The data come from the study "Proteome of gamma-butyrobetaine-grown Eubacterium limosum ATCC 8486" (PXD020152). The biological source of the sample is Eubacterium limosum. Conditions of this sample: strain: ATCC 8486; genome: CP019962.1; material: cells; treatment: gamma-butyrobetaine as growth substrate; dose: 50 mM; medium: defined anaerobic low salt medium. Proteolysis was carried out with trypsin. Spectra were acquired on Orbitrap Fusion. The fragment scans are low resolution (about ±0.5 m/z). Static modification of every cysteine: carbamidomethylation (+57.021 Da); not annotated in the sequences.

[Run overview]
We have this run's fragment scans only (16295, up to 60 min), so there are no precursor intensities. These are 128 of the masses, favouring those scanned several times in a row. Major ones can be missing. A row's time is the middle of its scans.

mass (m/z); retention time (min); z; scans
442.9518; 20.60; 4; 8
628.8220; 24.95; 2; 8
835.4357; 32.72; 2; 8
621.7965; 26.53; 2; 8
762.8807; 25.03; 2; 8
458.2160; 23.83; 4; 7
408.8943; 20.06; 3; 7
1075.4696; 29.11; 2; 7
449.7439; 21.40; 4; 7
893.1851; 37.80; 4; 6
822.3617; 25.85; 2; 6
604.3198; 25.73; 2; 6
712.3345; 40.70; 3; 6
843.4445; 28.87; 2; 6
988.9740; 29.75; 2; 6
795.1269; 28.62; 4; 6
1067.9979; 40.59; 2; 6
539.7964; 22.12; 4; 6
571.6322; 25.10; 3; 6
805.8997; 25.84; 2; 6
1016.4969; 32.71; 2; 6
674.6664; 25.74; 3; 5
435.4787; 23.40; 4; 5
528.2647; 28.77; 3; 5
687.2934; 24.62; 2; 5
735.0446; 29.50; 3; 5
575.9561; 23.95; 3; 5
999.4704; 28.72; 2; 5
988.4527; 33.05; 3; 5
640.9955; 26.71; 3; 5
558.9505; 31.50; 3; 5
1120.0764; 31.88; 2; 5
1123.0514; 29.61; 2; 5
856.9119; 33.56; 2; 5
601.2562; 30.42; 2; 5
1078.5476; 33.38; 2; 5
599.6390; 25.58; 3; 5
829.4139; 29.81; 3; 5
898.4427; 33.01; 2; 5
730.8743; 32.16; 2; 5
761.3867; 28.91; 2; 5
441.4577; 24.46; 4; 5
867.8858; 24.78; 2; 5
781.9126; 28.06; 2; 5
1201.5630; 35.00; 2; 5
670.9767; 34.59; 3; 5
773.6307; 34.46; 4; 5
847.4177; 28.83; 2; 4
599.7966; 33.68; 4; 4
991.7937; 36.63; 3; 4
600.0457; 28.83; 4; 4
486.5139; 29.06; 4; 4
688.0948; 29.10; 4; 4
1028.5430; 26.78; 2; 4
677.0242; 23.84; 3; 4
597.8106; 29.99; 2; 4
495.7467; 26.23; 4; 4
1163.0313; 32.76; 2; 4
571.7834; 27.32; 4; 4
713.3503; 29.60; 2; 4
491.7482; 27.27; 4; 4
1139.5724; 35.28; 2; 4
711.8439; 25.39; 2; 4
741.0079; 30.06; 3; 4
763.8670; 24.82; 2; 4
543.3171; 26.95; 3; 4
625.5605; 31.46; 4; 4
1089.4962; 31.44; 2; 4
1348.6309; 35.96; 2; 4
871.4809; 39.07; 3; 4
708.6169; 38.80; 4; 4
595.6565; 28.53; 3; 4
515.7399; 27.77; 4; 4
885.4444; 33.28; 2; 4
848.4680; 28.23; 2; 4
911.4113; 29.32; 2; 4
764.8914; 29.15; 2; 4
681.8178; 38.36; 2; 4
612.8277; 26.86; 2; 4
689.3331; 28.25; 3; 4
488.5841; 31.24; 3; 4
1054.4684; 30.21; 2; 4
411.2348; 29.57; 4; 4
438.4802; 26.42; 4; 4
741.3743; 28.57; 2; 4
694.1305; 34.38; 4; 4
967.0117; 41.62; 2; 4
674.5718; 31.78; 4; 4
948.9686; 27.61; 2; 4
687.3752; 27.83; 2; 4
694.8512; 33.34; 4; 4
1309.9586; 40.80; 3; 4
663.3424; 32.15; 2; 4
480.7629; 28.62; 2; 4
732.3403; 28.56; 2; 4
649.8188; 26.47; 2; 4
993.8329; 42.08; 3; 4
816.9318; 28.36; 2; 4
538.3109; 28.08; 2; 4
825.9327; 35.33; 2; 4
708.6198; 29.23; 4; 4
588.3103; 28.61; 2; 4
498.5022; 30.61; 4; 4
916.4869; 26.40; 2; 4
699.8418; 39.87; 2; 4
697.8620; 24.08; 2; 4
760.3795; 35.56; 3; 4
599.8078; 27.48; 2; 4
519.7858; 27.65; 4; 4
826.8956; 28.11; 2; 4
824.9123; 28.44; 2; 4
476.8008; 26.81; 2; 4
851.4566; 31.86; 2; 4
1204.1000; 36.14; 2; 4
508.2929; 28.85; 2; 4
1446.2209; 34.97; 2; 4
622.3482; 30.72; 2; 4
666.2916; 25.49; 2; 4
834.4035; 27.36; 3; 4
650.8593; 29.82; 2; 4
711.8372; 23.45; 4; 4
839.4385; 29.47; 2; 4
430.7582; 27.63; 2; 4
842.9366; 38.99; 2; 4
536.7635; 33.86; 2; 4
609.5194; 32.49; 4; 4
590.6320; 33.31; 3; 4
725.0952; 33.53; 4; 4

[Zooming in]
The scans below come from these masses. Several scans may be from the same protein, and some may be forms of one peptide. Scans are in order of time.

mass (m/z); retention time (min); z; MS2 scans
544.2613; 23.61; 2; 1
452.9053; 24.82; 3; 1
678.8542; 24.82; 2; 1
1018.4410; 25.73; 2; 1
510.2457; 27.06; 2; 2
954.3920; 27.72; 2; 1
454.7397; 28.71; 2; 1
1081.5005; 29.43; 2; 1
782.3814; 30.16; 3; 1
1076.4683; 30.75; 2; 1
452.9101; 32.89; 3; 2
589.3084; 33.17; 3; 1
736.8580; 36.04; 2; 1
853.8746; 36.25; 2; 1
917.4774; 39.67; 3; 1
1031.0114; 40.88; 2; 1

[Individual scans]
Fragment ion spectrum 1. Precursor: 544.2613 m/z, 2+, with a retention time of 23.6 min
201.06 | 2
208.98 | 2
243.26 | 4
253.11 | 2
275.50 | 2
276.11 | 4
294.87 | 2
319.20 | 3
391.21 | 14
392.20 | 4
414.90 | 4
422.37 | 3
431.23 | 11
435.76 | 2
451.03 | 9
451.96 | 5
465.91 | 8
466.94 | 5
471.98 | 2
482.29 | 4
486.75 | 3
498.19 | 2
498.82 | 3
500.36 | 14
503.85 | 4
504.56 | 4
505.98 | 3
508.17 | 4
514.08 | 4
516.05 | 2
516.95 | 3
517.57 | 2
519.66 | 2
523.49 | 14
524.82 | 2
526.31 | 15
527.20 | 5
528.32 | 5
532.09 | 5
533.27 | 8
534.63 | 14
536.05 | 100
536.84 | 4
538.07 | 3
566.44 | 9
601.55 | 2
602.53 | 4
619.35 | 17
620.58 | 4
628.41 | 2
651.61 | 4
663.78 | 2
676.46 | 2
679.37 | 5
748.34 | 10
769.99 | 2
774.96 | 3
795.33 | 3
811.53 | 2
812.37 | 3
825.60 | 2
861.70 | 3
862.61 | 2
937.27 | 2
Fragment matches: 619.35: y5 | 391.21: y3 | 431.23: y7++ | 748.34: y6 | 679.37: b6-H2O | 392.20: y3 iso1 | 276.11: y2 | 812.37: b7
Top candidate: EPLEDIDEK, good, 95%
From: Transcriptional regulator (B2M23_00330, A0AAC9QQX3)

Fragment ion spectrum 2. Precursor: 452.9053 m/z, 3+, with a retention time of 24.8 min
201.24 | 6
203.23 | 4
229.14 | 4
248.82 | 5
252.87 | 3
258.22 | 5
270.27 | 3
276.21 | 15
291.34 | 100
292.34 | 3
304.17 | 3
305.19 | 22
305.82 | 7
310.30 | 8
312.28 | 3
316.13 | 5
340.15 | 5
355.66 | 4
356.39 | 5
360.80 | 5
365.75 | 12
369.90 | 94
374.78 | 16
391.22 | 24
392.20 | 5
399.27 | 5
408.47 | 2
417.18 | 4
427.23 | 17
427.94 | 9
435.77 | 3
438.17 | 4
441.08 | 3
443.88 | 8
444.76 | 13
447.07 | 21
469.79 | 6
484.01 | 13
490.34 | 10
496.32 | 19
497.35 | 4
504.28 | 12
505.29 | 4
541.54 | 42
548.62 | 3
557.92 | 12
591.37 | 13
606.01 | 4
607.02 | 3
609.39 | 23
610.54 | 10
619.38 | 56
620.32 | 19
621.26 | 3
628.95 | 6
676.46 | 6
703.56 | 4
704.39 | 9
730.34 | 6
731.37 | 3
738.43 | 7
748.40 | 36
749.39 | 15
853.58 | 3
Against scan 1, the neutral mass is about 269.19 Da heavier. Shared peaks include that scan's y2, y3, y5 and y6.
Fragment matches: 369.90: b6++ | 619.38: y5 | 541.54: b9++ | 748.40: y6 | 391.22: y3 | 609.39: b5 | 305.19: b5++ | 447.07: parent-H2O+++ | 620.32: y5 iso1 | 496.32: b4 | 427.23: b7++ | 374.78: y6++ | 276.21: y2 | 749.39: y6 iso1 | 484.01: b8++ | 591.37: b5-H2O | 504.28: y4 | 365.75: y6-H2O++ | 610.54: b5 iso1 | 310.30: y5++ | 738.43: b6 | 399.27: b3 | 258.22: y2-H2O | 392.20: y3 iso1 | 497.35: b4 iso1 | 505.29: y4 iso1 | 606.01: b10++ | 270.27: b2 | 853.58: b7
Top candidate: LREPLEDIDEK, firm, 99%
From: Transcriptional regulator (B2M23_00330, A0AAC9QQX3)

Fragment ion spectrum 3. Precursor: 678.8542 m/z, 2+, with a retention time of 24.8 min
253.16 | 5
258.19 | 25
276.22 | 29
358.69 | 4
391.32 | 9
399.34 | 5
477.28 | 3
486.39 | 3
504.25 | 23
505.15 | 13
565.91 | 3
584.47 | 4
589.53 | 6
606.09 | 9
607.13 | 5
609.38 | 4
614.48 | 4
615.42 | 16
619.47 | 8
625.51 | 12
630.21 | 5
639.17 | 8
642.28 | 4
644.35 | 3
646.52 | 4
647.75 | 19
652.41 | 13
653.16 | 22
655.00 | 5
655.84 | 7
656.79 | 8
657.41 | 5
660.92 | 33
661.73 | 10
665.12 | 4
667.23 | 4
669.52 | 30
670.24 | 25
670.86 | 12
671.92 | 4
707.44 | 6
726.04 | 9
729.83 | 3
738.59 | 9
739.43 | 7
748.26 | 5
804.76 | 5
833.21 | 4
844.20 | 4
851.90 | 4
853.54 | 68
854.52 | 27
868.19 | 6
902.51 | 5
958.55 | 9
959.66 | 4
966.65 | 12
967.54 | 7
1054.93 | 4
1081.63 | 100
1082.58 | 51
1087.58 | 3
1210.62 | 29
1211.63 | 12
Same neutral mass as scan 2, in a different charge state and at about the same time. Shared peaks include scan 2's b5, b6, b7, b10++, y2, y3, y4 and y5.
Fragment matches: 1081.63: b9 | 853.54: b7 | 1082.58: b9 iso1 | 1210.62: b10 | 276.22: y2 | 854.52: b7 iso1 | 258.19: y2-H2O | 670.24: parent-H2O++ | 504.25: y4 | 1211.63: b10 iso1 | 966.65: b8 | 738.59: b6 | 391.32: y3 | 958.55: y8 | 606.09: b10++ | 619.47: y5 | 967.54: b8 iso1 | 253.16: b2-NH3 | 399.34: b3 | 959.66: y8 iso1 | 609.38: b5 | 1087.58: y9 | 486.39: y4-H2O
Top candidate: LREPLEDIDEK, firm, 99%
From: Transcriptional regulator (B2M23_00330, A0AAC9QQX3)

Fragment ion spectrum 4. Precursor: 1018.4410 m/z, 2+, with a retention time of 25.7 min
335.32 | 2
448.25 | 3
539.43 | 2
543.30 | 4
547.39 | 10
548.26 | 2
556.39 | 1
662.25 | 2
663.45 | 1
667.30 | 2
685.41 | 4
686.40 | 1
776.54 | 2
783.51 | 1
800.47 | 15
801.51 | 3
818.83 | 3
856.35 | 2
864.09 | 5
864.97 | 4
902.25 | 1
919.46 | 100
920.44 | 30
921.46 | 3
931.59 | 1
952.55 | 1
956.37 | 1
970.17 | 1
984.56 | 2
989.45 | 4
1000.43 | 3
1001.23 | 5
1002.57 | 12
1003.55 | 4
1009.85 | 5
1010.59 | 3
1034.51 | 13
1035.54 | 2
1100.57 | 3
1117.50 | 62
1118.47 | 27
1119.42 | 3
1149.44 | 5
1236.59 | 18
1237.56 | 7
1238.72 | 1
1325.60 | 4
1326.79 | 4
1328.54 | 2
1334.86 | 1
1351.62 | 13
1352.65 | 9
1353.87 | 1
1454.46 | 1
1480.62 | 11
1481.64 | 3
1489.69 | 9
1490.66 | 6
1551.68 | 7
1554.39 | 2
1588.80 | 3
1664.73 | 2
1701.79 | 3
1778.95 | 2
Fragment matches: 919.46: y7 | 1117.50: b10 | 920.44: y7 iso1 | 1118.47: b10 iso1 | 1236.59: y10 | 800.47: b7 | 1034.51: y8 | 1351.62: y11 | 1002.57: b9 | 1480.62: y12 | 547.39: y4 | 1489.69: b13 | 1352.65: y11 iso1 | 1237.56: y10 iso1 | 1551.68: y13 | 1490.66: b13 iso1 | 1149.44: y9 | 685.41: b6 | 1003.55: b9 iso1 | 448.25: y3 | 801.51: b7 iso1 | 1481.64: y12 iso1 | 1100.57: b10-NH3 | 1588.80: b14 | 1701.79: b15 | 984.56: b9-H2O | 539.43: b5-NH3 | 1035.54: y8 iso1 | 548.26: y4 iso1 | 335.32: y2 | 556.39: b5 | 686.40: b6 iso1
Top candidate: KENLAEDSDDPCDVLCR, firm, 99%
From: Uncharacterized protein (B2M23_20060, A0AAC9QXQ8)

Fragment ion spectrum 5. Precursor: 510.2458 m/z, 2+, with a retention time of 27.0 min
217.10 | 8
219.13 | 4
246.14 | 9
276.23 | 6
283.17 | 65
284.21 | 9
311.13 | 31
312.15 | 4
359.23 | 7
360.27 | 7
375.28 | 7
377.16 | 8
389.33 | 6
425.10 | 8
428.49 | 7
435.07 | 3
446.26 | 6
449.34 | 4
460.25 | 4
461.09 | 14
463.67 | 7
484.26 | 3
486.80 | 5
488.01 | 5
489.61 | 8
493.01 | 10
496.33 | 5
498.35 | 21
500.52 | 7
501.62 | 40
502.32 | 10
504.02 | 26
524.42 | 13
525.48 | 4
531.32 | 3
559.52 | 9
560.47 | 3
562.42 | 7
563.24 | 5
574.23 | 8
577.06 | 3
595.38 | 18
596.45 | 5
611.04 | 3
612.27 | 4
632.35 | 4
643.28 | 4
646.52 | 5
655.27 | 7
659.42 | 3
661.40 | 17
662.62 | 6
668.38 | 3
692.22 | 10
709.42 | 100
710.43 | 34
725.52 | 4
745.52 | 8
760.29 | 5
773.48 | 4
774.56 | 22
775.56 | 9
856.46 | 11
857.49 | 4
Fragment matches: 709.42: y6 | 283.17: a2 | 501.62: parent-H2O++ | 710.43: y6 iso1 | 311.13: b2 | 595.38: y5 | 524.42: y4 | 856.46: y7 | 425.10: b3 | 377.16: y3 | 359.23: y3-H2O | 276.23: y2 | 596.45: y5 iso1 | 496.33: b4 | 857.49: y7 iso1 | 525.48: y4 iso1 | 643.28: b5
Top candidate: YFNAFTEK, firm, 99%
From: FprA family A-type flavoprotein (B2M23_13885, A0AAC9QVL5)

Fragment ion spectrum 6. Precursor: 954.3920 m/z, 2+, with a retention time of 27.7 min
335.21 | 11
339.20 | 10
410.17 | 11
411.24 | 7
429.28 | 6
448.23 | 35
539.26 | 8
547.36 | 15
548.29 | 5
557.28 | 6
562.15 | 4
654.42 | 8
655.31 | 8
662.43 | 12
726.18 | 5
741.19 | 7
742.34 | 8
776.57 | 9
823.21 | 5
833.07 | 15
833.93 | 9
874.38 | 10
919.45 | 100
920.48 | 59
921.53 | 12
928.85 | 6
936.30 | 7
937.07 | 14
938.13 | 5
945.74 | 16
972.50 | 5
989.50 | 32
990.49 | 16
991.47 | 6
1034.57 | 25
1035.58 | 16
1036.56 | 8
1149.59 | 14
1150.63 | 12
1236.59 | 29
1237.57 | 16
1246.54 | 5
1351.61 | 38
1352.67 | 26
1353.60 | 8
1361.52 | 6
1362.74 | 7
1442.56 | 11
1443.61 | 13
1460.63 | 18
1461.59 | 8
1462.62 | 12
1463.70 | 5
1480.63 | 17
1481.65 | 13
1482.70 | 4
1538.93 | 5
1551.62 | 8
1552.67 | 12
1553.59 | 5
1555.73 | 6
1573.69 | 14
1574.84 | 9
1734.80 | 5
Against scan 4, the neutral mass is about 128.10 Da lighter. Shared peaks include that scan's y4, y7, y8, y9, y10, y11, y12 and y13. Shifted by that mass: scan 4's b6 to 557.28 (b5 here), b9 to 874.38 (b8 here), b10 to 989.50 (b9 here), b13 to 1361.52 (b12 here), b14 to 1460.63 (b13 here).
Fragment matches: 919.45: y7 | 920.48: y7 iso1 | 1351.61: y11 | 448.23: y3 | 989.50: b9 | 1236.59: y10 | 1352.67: y11 iso1 | 1034.57: y8 | 1460.63: b13 | 1480.63: y12 | 945.74: parent-H2O++ | 1035.58: y8 iso1 | 1237.57: y10 iso1 | 990.49: b9 iso1 | 833.07: y14++ | 547.36: y4 | 1149.59: y9 | 1573.69: b14 | 1481.65: y12 iso1 | 1443.61: b13-NH3 | 1462.62: y12-H2O | 1150.63: y9 iso1 | 662.43: y5 | 335.21: y2 | 1442.56: b13-H2O | 410.17: b4-H2O | 874.38: b8 | 339.20: b3-H2O | 776.57: y13++ | 1574.84: b14 iso1 | 539.26: b5-H2O | 1461.59: b13 iso1 | 655.31: b6-NH3 | 654.42: b6-H2O | 742.34: b7-NH3 | 1551.62: y13 | 1361.52: b12 | 1555.73: b14-H2O | 557.28: b5 | 1246.54: b11 | 972.50: b9-NH3 | 548.29: y4 iso1
Top candidate: ENLAEDSDDPCDVLCR, firm, 99%
From: Uncharacterized protein (B2M23_20060, A0AAC9QXQ8)

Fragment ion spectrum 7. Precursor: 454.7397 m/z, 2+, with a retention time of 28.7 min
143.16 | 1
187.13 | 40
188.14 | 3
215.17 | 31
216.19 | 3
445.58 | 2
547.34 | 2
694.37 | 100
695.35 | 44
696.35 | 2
Fragment matches: 694.37: y6 | 695.35: y6 iso1 | 187.13: a2 | 215.17: b2 | 547.34: y5
Top candidate: TIFDDLGK, good, 90%
From: Uncharacterized protein (B2M23_20060, A0AAC9QXQ8)

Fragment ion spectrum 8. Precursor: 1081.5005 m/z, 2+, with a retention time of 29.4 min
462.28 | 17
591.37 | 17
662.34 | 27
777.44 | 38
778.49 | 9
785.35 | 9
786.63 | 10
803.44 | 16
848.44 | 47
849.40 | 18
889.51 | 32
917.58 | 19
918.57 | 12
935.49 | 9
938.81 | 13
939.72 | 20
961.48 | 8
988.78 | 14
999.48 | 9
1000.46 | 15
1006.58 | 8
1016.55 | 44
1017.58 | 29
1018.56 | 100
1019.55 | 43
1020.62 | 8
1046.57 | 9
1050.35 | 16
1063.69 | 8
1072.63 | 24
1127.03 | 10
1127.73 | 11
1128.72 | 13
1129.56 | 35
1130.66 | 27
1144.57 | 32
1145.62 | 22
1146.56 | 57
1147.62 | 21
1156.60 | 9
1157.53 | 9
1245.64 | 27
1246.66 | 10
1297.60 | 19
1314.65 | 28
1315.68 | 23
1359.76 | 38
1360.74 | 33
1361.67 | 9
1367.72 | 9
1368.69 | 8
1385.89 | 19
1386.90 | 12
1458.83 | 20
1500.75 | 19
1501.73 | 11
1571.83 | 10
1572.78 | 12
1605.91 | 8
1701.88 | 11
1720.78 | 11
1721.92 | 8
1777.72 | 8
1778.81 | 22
Fragment matches: 1018.56: y10 | 1146.56: y11 | 848.44: y8 | 1016.55: b10 | 1019.55: y10 iso1 | 1359.76: y13 | 777.44: y7 | 1129.56: y11-NH3 | 1360.74: y13 iso1 | 889.51: y17++ or a9 | 1144.57: b11 | 1017.58: b10 iso1 | 1314.65: b13 | 662.34: y6 | 1130.66: y11-NH3 iso1 | 1245.64: y12 | 1072.63: parent-H2O++ | 1315.68: b13 iso1 | 1145.62: b11 iso1 | 1147.62: y11 iso1 | 1458.83: y14 | 1385.89: b14 | 1500.75: b15 | 1297.60: b13-NH3 | 917.58: b9 | 849.40: y8 iso1 | 591.37: y5 | 462.28: y4 | 803.44: b8 | 988.78: y19++ | 1386.90: b14 iso1 | 1572.78: b16 iso1 | 918.57: b9 iso1 | 1501.73: b15 iso1 | 1720.78: y16 | 1571.83: b16 | 1246.66: y12 iso1 | 785.35: b8-H2O | 999.48: b10-NH3 | 1367.72: b14-H2O | 778.49: y7 iso1 | 1605.91: y15 | 961.48: y9 | 1721.92: y16 iso1 | 1777.72: y17
Top candidate: ADVVGDM[Oxidation]VNVQGLADAEDEAK, firm, 99%
From: FprA family A-type flavoprotein (B2M23_13885, A0AAC9QVL5)

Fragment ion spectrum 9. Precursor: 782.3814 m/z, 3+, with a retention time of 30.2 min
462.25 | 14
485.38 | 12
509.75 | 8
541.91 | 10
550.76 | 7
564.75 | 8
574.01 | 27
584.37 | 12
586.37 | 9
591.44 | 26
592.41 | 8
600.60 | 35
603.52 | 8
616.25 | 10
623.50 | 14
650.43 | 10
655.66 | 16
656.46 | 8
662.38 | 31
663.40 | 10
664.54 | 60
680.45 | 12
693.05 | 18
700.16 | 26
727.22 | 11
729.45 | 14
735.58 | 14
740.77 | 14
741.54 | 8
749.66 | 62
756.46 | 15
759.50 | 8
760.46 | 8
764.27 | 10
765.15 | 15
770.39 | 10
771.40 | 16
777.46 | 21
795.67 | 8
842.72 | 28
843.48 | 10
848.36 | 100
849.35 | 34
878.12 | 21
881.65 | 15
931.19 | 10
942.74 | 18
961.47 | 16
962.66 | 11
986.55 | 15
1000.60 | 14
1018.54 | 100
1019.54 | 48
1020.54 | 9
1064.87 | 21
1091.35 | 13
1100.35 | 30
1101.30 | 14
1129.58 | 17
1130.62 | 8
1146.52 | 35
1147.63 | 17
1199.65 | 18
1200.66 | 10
Against scan 8, the neutral mass is about 183.14 Da heavier. The peaks in common include that scan's y4, y6, y7, y8, y9, y10 and y11. Shifted by that mass: scan 8's b8 to 986.55 (b10 here), b10 to 1199.65 (b12 here).
Fragment matches: 848.36: y8 | 1018.54: y10 | 749.66: b15++ | 664.54: b13++ | 1019.54: y10 iso1 | 600.60: b12++ | 1146.52: y11 | 849.35: y8 iso1 | 662.38: y6 | 1100.35: b22++ | 842.72: b17++ | 574.01: y11++ | 591.44: y5 or b12-H2O++ | 777.46: y7 | 878.12: b18++ | 693.05: b14++ | 942.74: b19++ | 1199.65: b12 | 1147.63: y11 iso1 | 961.47: y9 | 756.46: b8 | 986.55: b10 | 881.65: y17++ | 623.50: y12++ | 462.25: y4 | 584.37: b6 | 485.38: b5 | 680.45: y13++ | 962.66: y9 iso1 | 663.40: y6 iso1 | 541.91: b11-H2O++ | 931.19: y18++ | 1200.66: b12 iso1 | 795.67: y15++ | 509.75: y10++ | 564.75: y11-H2O++ | 550.76: b11++
Top candidate: AKADVVGDMVNVQGLADAEDEAK, firm, 99%
From: FprA family A-type flavoprotein (B2M23_13885, A0AAC9QVL5)

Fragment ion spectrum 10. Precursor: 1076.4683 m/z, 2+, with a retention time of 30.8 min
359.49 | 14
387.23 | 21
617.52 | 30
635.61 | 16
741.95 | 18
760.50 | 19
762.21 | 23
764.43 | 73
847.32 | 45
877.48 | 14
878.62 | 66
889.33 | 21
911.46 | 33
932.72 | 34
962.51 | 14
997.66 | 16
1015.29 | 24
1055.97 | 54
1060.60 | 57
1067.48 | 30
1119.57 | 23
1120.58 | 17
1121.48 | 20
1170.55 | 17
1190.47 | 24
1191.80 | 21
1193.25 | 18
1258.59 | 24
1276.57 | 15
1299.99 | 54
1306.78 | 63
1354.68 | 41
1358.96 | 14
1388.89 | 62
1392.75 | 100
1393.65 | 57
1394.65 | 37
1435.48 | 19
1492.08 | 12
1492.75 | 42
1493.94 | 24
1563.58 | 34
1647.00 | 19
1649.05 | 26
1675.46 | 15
Fragment matches: 1392.75: y12 | 764.43: y6 | 1388.89: b13 | 1393.65: y12 iso1 | 847.32: b8 | 1067.48: parent-H2O++ | 1015.29: b10-H2O | 1190.47: y10 | 1119.57: y9 | 760.50: b7 | 1120.58: y9 iso1 | 635.61: y5 | 962.51: b9 | 877.48: y7
Top candidate: DTDEEAVSDAEIIEEEETK, firm, 99%
From: Uncharacterized protein (B2M23_20060, A0AAC9QXQ8)

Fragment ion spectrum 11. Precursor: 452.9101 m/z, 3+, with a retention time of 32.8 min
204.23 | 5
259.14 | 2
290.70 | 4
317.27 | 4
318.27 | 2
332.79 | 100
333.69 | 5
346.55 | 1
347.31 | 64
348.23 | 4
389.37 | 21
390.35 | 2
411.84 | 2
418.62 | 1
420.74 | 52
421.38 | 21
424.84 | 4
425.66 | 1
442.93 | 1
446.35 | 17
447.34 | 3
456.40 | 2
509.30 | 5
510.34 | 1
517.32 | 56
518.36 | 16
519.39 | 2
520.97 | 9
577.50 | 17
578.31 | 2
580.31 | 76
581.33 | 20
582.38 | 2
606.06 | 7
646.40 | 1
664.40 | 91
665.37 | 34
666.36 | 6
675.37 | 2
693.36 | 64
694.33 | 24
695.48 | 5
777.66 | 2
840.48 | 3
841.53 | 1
Fragment matches: 332.79: y6++ | 664.40: y6 | 580.31: b5 | 347.31: b6++ | 693.36: b6 | 517.32: y5 | 420.74: b7++ | 665.37: y6 iso1 | 694.33: b6 iso1 | 389.37: y7++ | 581.33: b5 iso1 | 446.35: y4 | 577.50: b10++ | 518.36: y5 iso1 | 520.97: b9++ | 606.06: b11++ | 509.30: b4 | 204.23: y2 | 424.84: y8++ | 317.27: y3 | 290.70: b5++ | 447.34: y4 iso1 | 840.48: b7 | 841.53: b7 iso1 | 510.34: b4 iso1
Top candidate: HELEALFAELGK, firm, 99%
From: Uncharacterized protein (B2M23_20060, A0AAC9QXQ8)

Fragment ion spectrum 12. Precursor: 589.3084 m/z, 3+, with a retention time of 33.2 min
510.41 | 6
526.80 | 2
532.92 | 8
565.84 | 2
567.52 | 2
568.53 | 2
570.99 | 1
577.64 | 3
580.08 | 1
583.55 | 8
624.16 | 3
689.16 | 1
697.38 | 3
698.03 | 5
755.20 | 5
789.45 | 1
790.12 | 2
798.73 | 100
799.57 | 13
Fragment matches: 798.73: y13++ | 532.92: y13+++ | 697.38: y11++ | 567.52: y9++
Top candidate: AVSDFLDHIHLELEK, firm, 99%
From: Transcriptional regulator (B2M23_00330, A0AAC9QQX3)

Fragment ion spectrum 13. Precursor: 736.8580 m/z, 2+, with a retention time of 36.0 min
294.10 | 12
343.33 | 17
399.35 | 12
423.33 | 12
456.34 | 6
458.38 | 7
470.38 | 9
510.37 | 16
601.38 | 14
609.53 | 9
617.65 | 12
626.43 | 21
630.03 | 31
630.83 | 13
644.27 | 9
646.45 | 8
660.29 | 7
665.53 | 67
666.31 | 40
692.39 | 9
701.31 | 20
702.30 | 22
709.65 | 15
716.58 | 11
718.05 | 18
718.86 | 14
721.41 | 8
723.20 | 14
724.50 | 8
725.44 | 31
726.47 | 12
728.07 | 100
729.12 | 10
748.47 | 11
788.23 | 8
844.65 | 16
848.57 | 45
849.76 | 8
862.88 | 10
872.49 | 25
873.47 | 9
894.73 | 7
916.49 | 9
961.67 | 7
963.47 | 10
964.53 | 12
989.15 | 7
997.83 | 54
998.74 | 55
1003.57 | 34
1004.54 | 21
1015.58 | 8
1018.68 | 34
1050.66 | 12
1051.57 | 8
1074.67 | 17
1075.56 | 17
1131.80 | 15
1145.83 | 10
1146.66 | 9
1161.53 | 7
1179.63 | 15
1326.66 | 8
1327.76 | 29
Fragment matches: 728.07: parent-H2O++ | 1003.57: y8 | 630.03: y11++ | 725.44: y6 | 872.49: y7 | 1004.54: y8 iso1 | 1074.67: y9 | 510.37: y4 | 1179.63: b11 | 601.38: b6 | 399.35: b4 | 1050.66: b10 | 726.47: y6 iso1 | 423.33: y3 | 748.47: b7 | 963.47: b9 | 470.38: b5 | 873.47: y7 iso1 | 1051.57: b10 iso1 | 1326.66: b12 | 1161.53: b11-H2O
Top candidate: DVLAAMFNTSEFK, firm, 99%
From: Methyltransferase domain-containing protein (B2M23_09740, A0AAC9W329)

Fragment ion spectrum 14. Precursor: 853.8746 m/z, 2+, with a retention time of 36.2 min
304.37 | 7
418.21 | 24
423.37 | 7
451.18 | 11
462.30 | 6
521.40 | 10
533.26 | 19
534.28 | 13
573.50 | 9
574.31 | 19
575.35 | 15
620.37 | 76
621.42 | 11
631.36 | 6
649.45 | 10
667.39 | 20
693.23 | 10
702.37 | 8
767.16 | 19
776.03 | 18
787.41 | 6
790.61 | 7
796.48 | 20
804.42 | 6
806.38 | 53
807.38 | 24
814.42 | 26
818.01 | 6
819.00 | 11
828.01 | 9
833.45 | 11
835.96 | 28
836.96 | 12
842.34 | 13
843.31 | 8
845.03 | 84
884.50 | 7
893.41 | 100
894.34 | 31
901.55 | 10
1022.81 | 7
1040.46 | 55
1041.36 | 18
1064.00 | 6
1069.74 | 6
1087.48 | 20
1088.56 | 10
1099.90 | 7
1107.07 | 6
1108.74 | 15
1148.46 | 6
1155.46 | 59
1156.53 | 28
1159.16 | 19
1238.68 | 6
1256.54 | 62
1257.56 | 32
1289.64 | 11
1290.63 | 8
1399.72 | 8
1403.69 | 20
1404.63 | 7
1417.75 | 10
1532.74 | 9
Fragment matches: 893.41: y8 | 845.03: parent-H2O++ | 620.37: y6 | 1256.54: y11 | 1155.46: y10 | 1040.46: y9 | 806.38: y7 | 1257.56: y11 iso1 | 894.34: y8 iso1 | 814.42: b7 | 807.38: y7 iso1 | 418.21: y4 | 667.39: b6 | 1087.48: b9 | 1403.69: y12 | 796.48: b7-H2O | 533.26: y5 | 776.03: y13++ | 1041.36: y9 iso1 | 1289.64: b11 | 621.42: y6 iso1 | 451.18: b4 | 901.55: b8 | 649.45: b6-H2O | 1088.56: b9 iso1 | 1417.75: b13 | 1532.74: b14 | 702.37: y12++ | 1399.72: b13-H2O | 1290.63: b11 iso1 | 884.50: b8-NH3 | 1404.63: y12 iso1 | 304.37: b3 | 423.37: a4 | 1238.68: y11-H2O | 804.42: y14++
Top candidate: VGFFTDFSWSN[Deamidated]GADR, firm, 99%
From: FprA family A-type flavoprotein (B2M23_13885, A0AAC9QVL5)

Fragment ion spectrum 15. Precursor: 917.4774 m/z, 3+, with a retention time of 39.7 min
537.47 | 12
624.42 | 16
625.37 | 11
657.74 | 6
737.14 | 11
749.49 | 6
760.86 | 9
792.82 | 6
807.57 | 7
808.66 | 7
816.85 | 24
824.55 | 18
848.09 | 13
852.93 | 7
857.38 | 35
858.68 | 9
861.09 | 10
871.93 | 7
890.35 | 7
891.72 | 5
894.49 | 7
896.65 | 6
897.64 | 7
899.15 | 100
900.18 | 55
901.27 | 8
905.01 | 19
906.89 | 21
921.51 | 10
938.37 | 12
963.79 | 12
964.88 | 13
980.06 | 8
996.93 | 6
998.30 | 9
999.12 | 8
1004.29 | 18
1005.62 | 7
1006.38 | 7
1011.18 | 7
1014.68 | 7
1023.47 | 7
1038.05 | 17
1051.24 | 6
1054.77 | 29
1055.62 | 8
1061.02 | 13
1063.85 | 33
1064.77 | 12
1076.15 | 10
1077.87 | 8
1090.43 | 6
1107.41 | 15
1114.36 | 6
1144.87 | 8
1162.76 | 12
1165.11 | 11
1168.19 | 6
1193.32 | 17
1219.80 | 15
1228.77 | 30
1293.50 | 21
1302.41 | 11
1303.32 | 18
Fragment matches: -
Top candidate: no peptide assigned

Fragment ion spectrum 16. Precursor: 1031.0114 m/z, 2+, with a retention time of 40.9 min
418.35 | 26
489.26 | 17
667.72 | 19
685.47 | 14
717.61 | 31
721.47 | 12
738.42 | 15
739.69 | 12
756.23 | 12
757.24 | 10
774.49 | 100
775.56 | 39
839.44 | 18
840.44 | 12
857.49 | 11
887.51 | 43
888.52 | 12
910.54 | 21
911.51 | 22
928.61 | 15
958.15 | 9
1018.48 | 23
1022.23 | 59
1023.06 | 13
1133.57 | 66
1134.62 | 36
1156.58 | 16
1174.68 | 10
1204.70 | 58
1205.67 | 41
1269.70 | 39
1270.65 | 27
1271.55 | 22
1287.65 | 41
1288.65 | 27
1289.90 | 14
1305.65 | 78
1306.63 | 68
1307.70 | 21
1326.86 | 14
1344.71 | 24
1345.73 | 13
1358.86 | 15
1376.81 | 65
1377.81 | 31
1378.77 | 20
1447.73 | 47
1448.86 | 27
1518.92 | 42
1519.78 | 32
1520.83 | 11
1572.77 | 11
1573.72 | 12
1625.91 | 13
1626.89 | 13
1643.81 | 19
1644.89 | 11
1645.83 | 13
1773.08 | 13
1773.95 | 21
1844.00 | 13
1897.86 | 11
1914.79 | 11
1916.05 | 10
Fragment matches: 774.49: y8 | 1305.65: y13 | 1306.63: y13 iso1 | 1133.57: y11 | 1376.81: y14 | 1022.23: parent-H2O++ | 1204.70: y12 | 1447.73: y15 | 887.51: y9 | 1518.92: y16 | 1287.65: b13 | 1205.67: y12 iso1 | 775.56: y8 iso1 | 1269.70: b13-H2O | 1134.62: y11 iso1 | 1519.78: y16 iso1 | 717.61: y7 | 1377.81: y14 iso1 | 1448.86: y15 iso1 | 418.35: y4 | 1344.71: b14 | 1018.48: y10 | 911.51: b10-NH3 | 910.54: b10-H2O | 1643.81: b17 | 839.44: b9-H2O | 489.26: y5 | 1156.58: b12-H2O | 928.61: b10 | 738.42: b8-H2O | 685.47: b7 | 1625.91: b17-H2O | 1626.89: b17-H2O iso1 | 1345.73: b14 iso1 | 1844.00: b19 | 888.52: y9 iso1 | 1573.72: b16 iso1 | 857.49: b9 | 1572.77: b16 | 1897.86: b20-NH3 | 1644.89: b17 iso1 | 1174.68: b12
Top candidate: TLNDVAAATADMLGDLAEAAK, firm, 99%
From: Uncharacterized protein (B2M23_20060, A0AAC9QXQ8)

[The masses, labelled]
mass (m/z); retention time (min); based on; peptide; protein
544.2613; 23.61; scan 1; EPLEDIDEK; Transcriptional regulator (A0AAC9QQX3)
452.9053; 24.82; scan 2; LREPLEDIDEK; Transcriptional regulator (A0AAC9QQX3)
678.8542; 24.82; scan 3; LREPLEDIDEK; Transcriptional regulator (A0AAC9QQX3)
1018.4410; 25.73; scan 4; KENLAEDSDDPCDVLCR; Uncharacterized protein (A0AAC9QXQ8)
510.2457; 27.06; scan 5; YFNAFTEK; FprA family A-type flavoprotein (A0AAC9QVL5)
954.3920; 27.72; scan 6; ENLAEDSDDPCDVLCR; Uncharacterized protein (A0AAC9QXQ8)
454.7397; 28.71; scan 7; TIFDDLGK; Uncharacterized protein (A0AAC9QXQ8)
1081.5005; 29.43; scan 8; ADVVGDM[Oxidation]VNVQGLADAEDEAK; FprA family A-type flavoprotein (A0AAC9QVL5)
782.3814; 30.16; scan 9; AKADVVGDMVNVQGLADAEDEAK; FprA family A-type flavoprotein (A0AAC9QVL5)
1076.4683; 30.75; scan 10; DTDEEAVSDAEIIEEEETK; Uncharacterized protein (A0AAC9QXQ8)
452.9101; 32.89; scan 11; HELEALFAELGK; Uncharacterized protein (A0AAC9QXQ8)
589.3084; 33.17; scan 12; AVSDFLDHIHLELEK; Transcriptional regulator (A0AAC9QQX3)
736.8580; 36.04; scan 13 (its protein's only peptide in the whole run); DVLAAMFNTSEFK; Methyltransferase domain-containing protein (A0AAC9W329) (rests on one peptide)
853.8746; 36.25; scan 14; VGFFTDFSWSN[Deamidated]GADR; FprA family A-type flavoprotein (A0AAC9QVL5)
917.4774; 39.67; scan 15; no label; -
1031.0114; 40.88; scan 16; TLNDVAAATADMLGDLAEAAK; Uncharacterized protein (A0AAC9QXQ8)

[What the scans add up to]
- Scans 1, 2, 3 and 12: 3 peptides of Transcriptional regulator (B2M23_00330, A0AAC9QQX3). These scans cover residues 169-183 and 188-198 of its 198 residues.
- Scans 4, 6, 7, 10, 11 and 16: 6 peptides of Uncharacterized protein (B2M23_20060, A0AAC9QXQ8). These scans cover residues 2-30, 40-51, 58-74 and 113-131 of its 139 residues.
- Scans 5, 8, 9 and 14: 4 peptides of FprA family A-type flavoprotein (B2M23_13885, A0AAC9QVL5). These scans cover residues 337-382 of its 395 residues.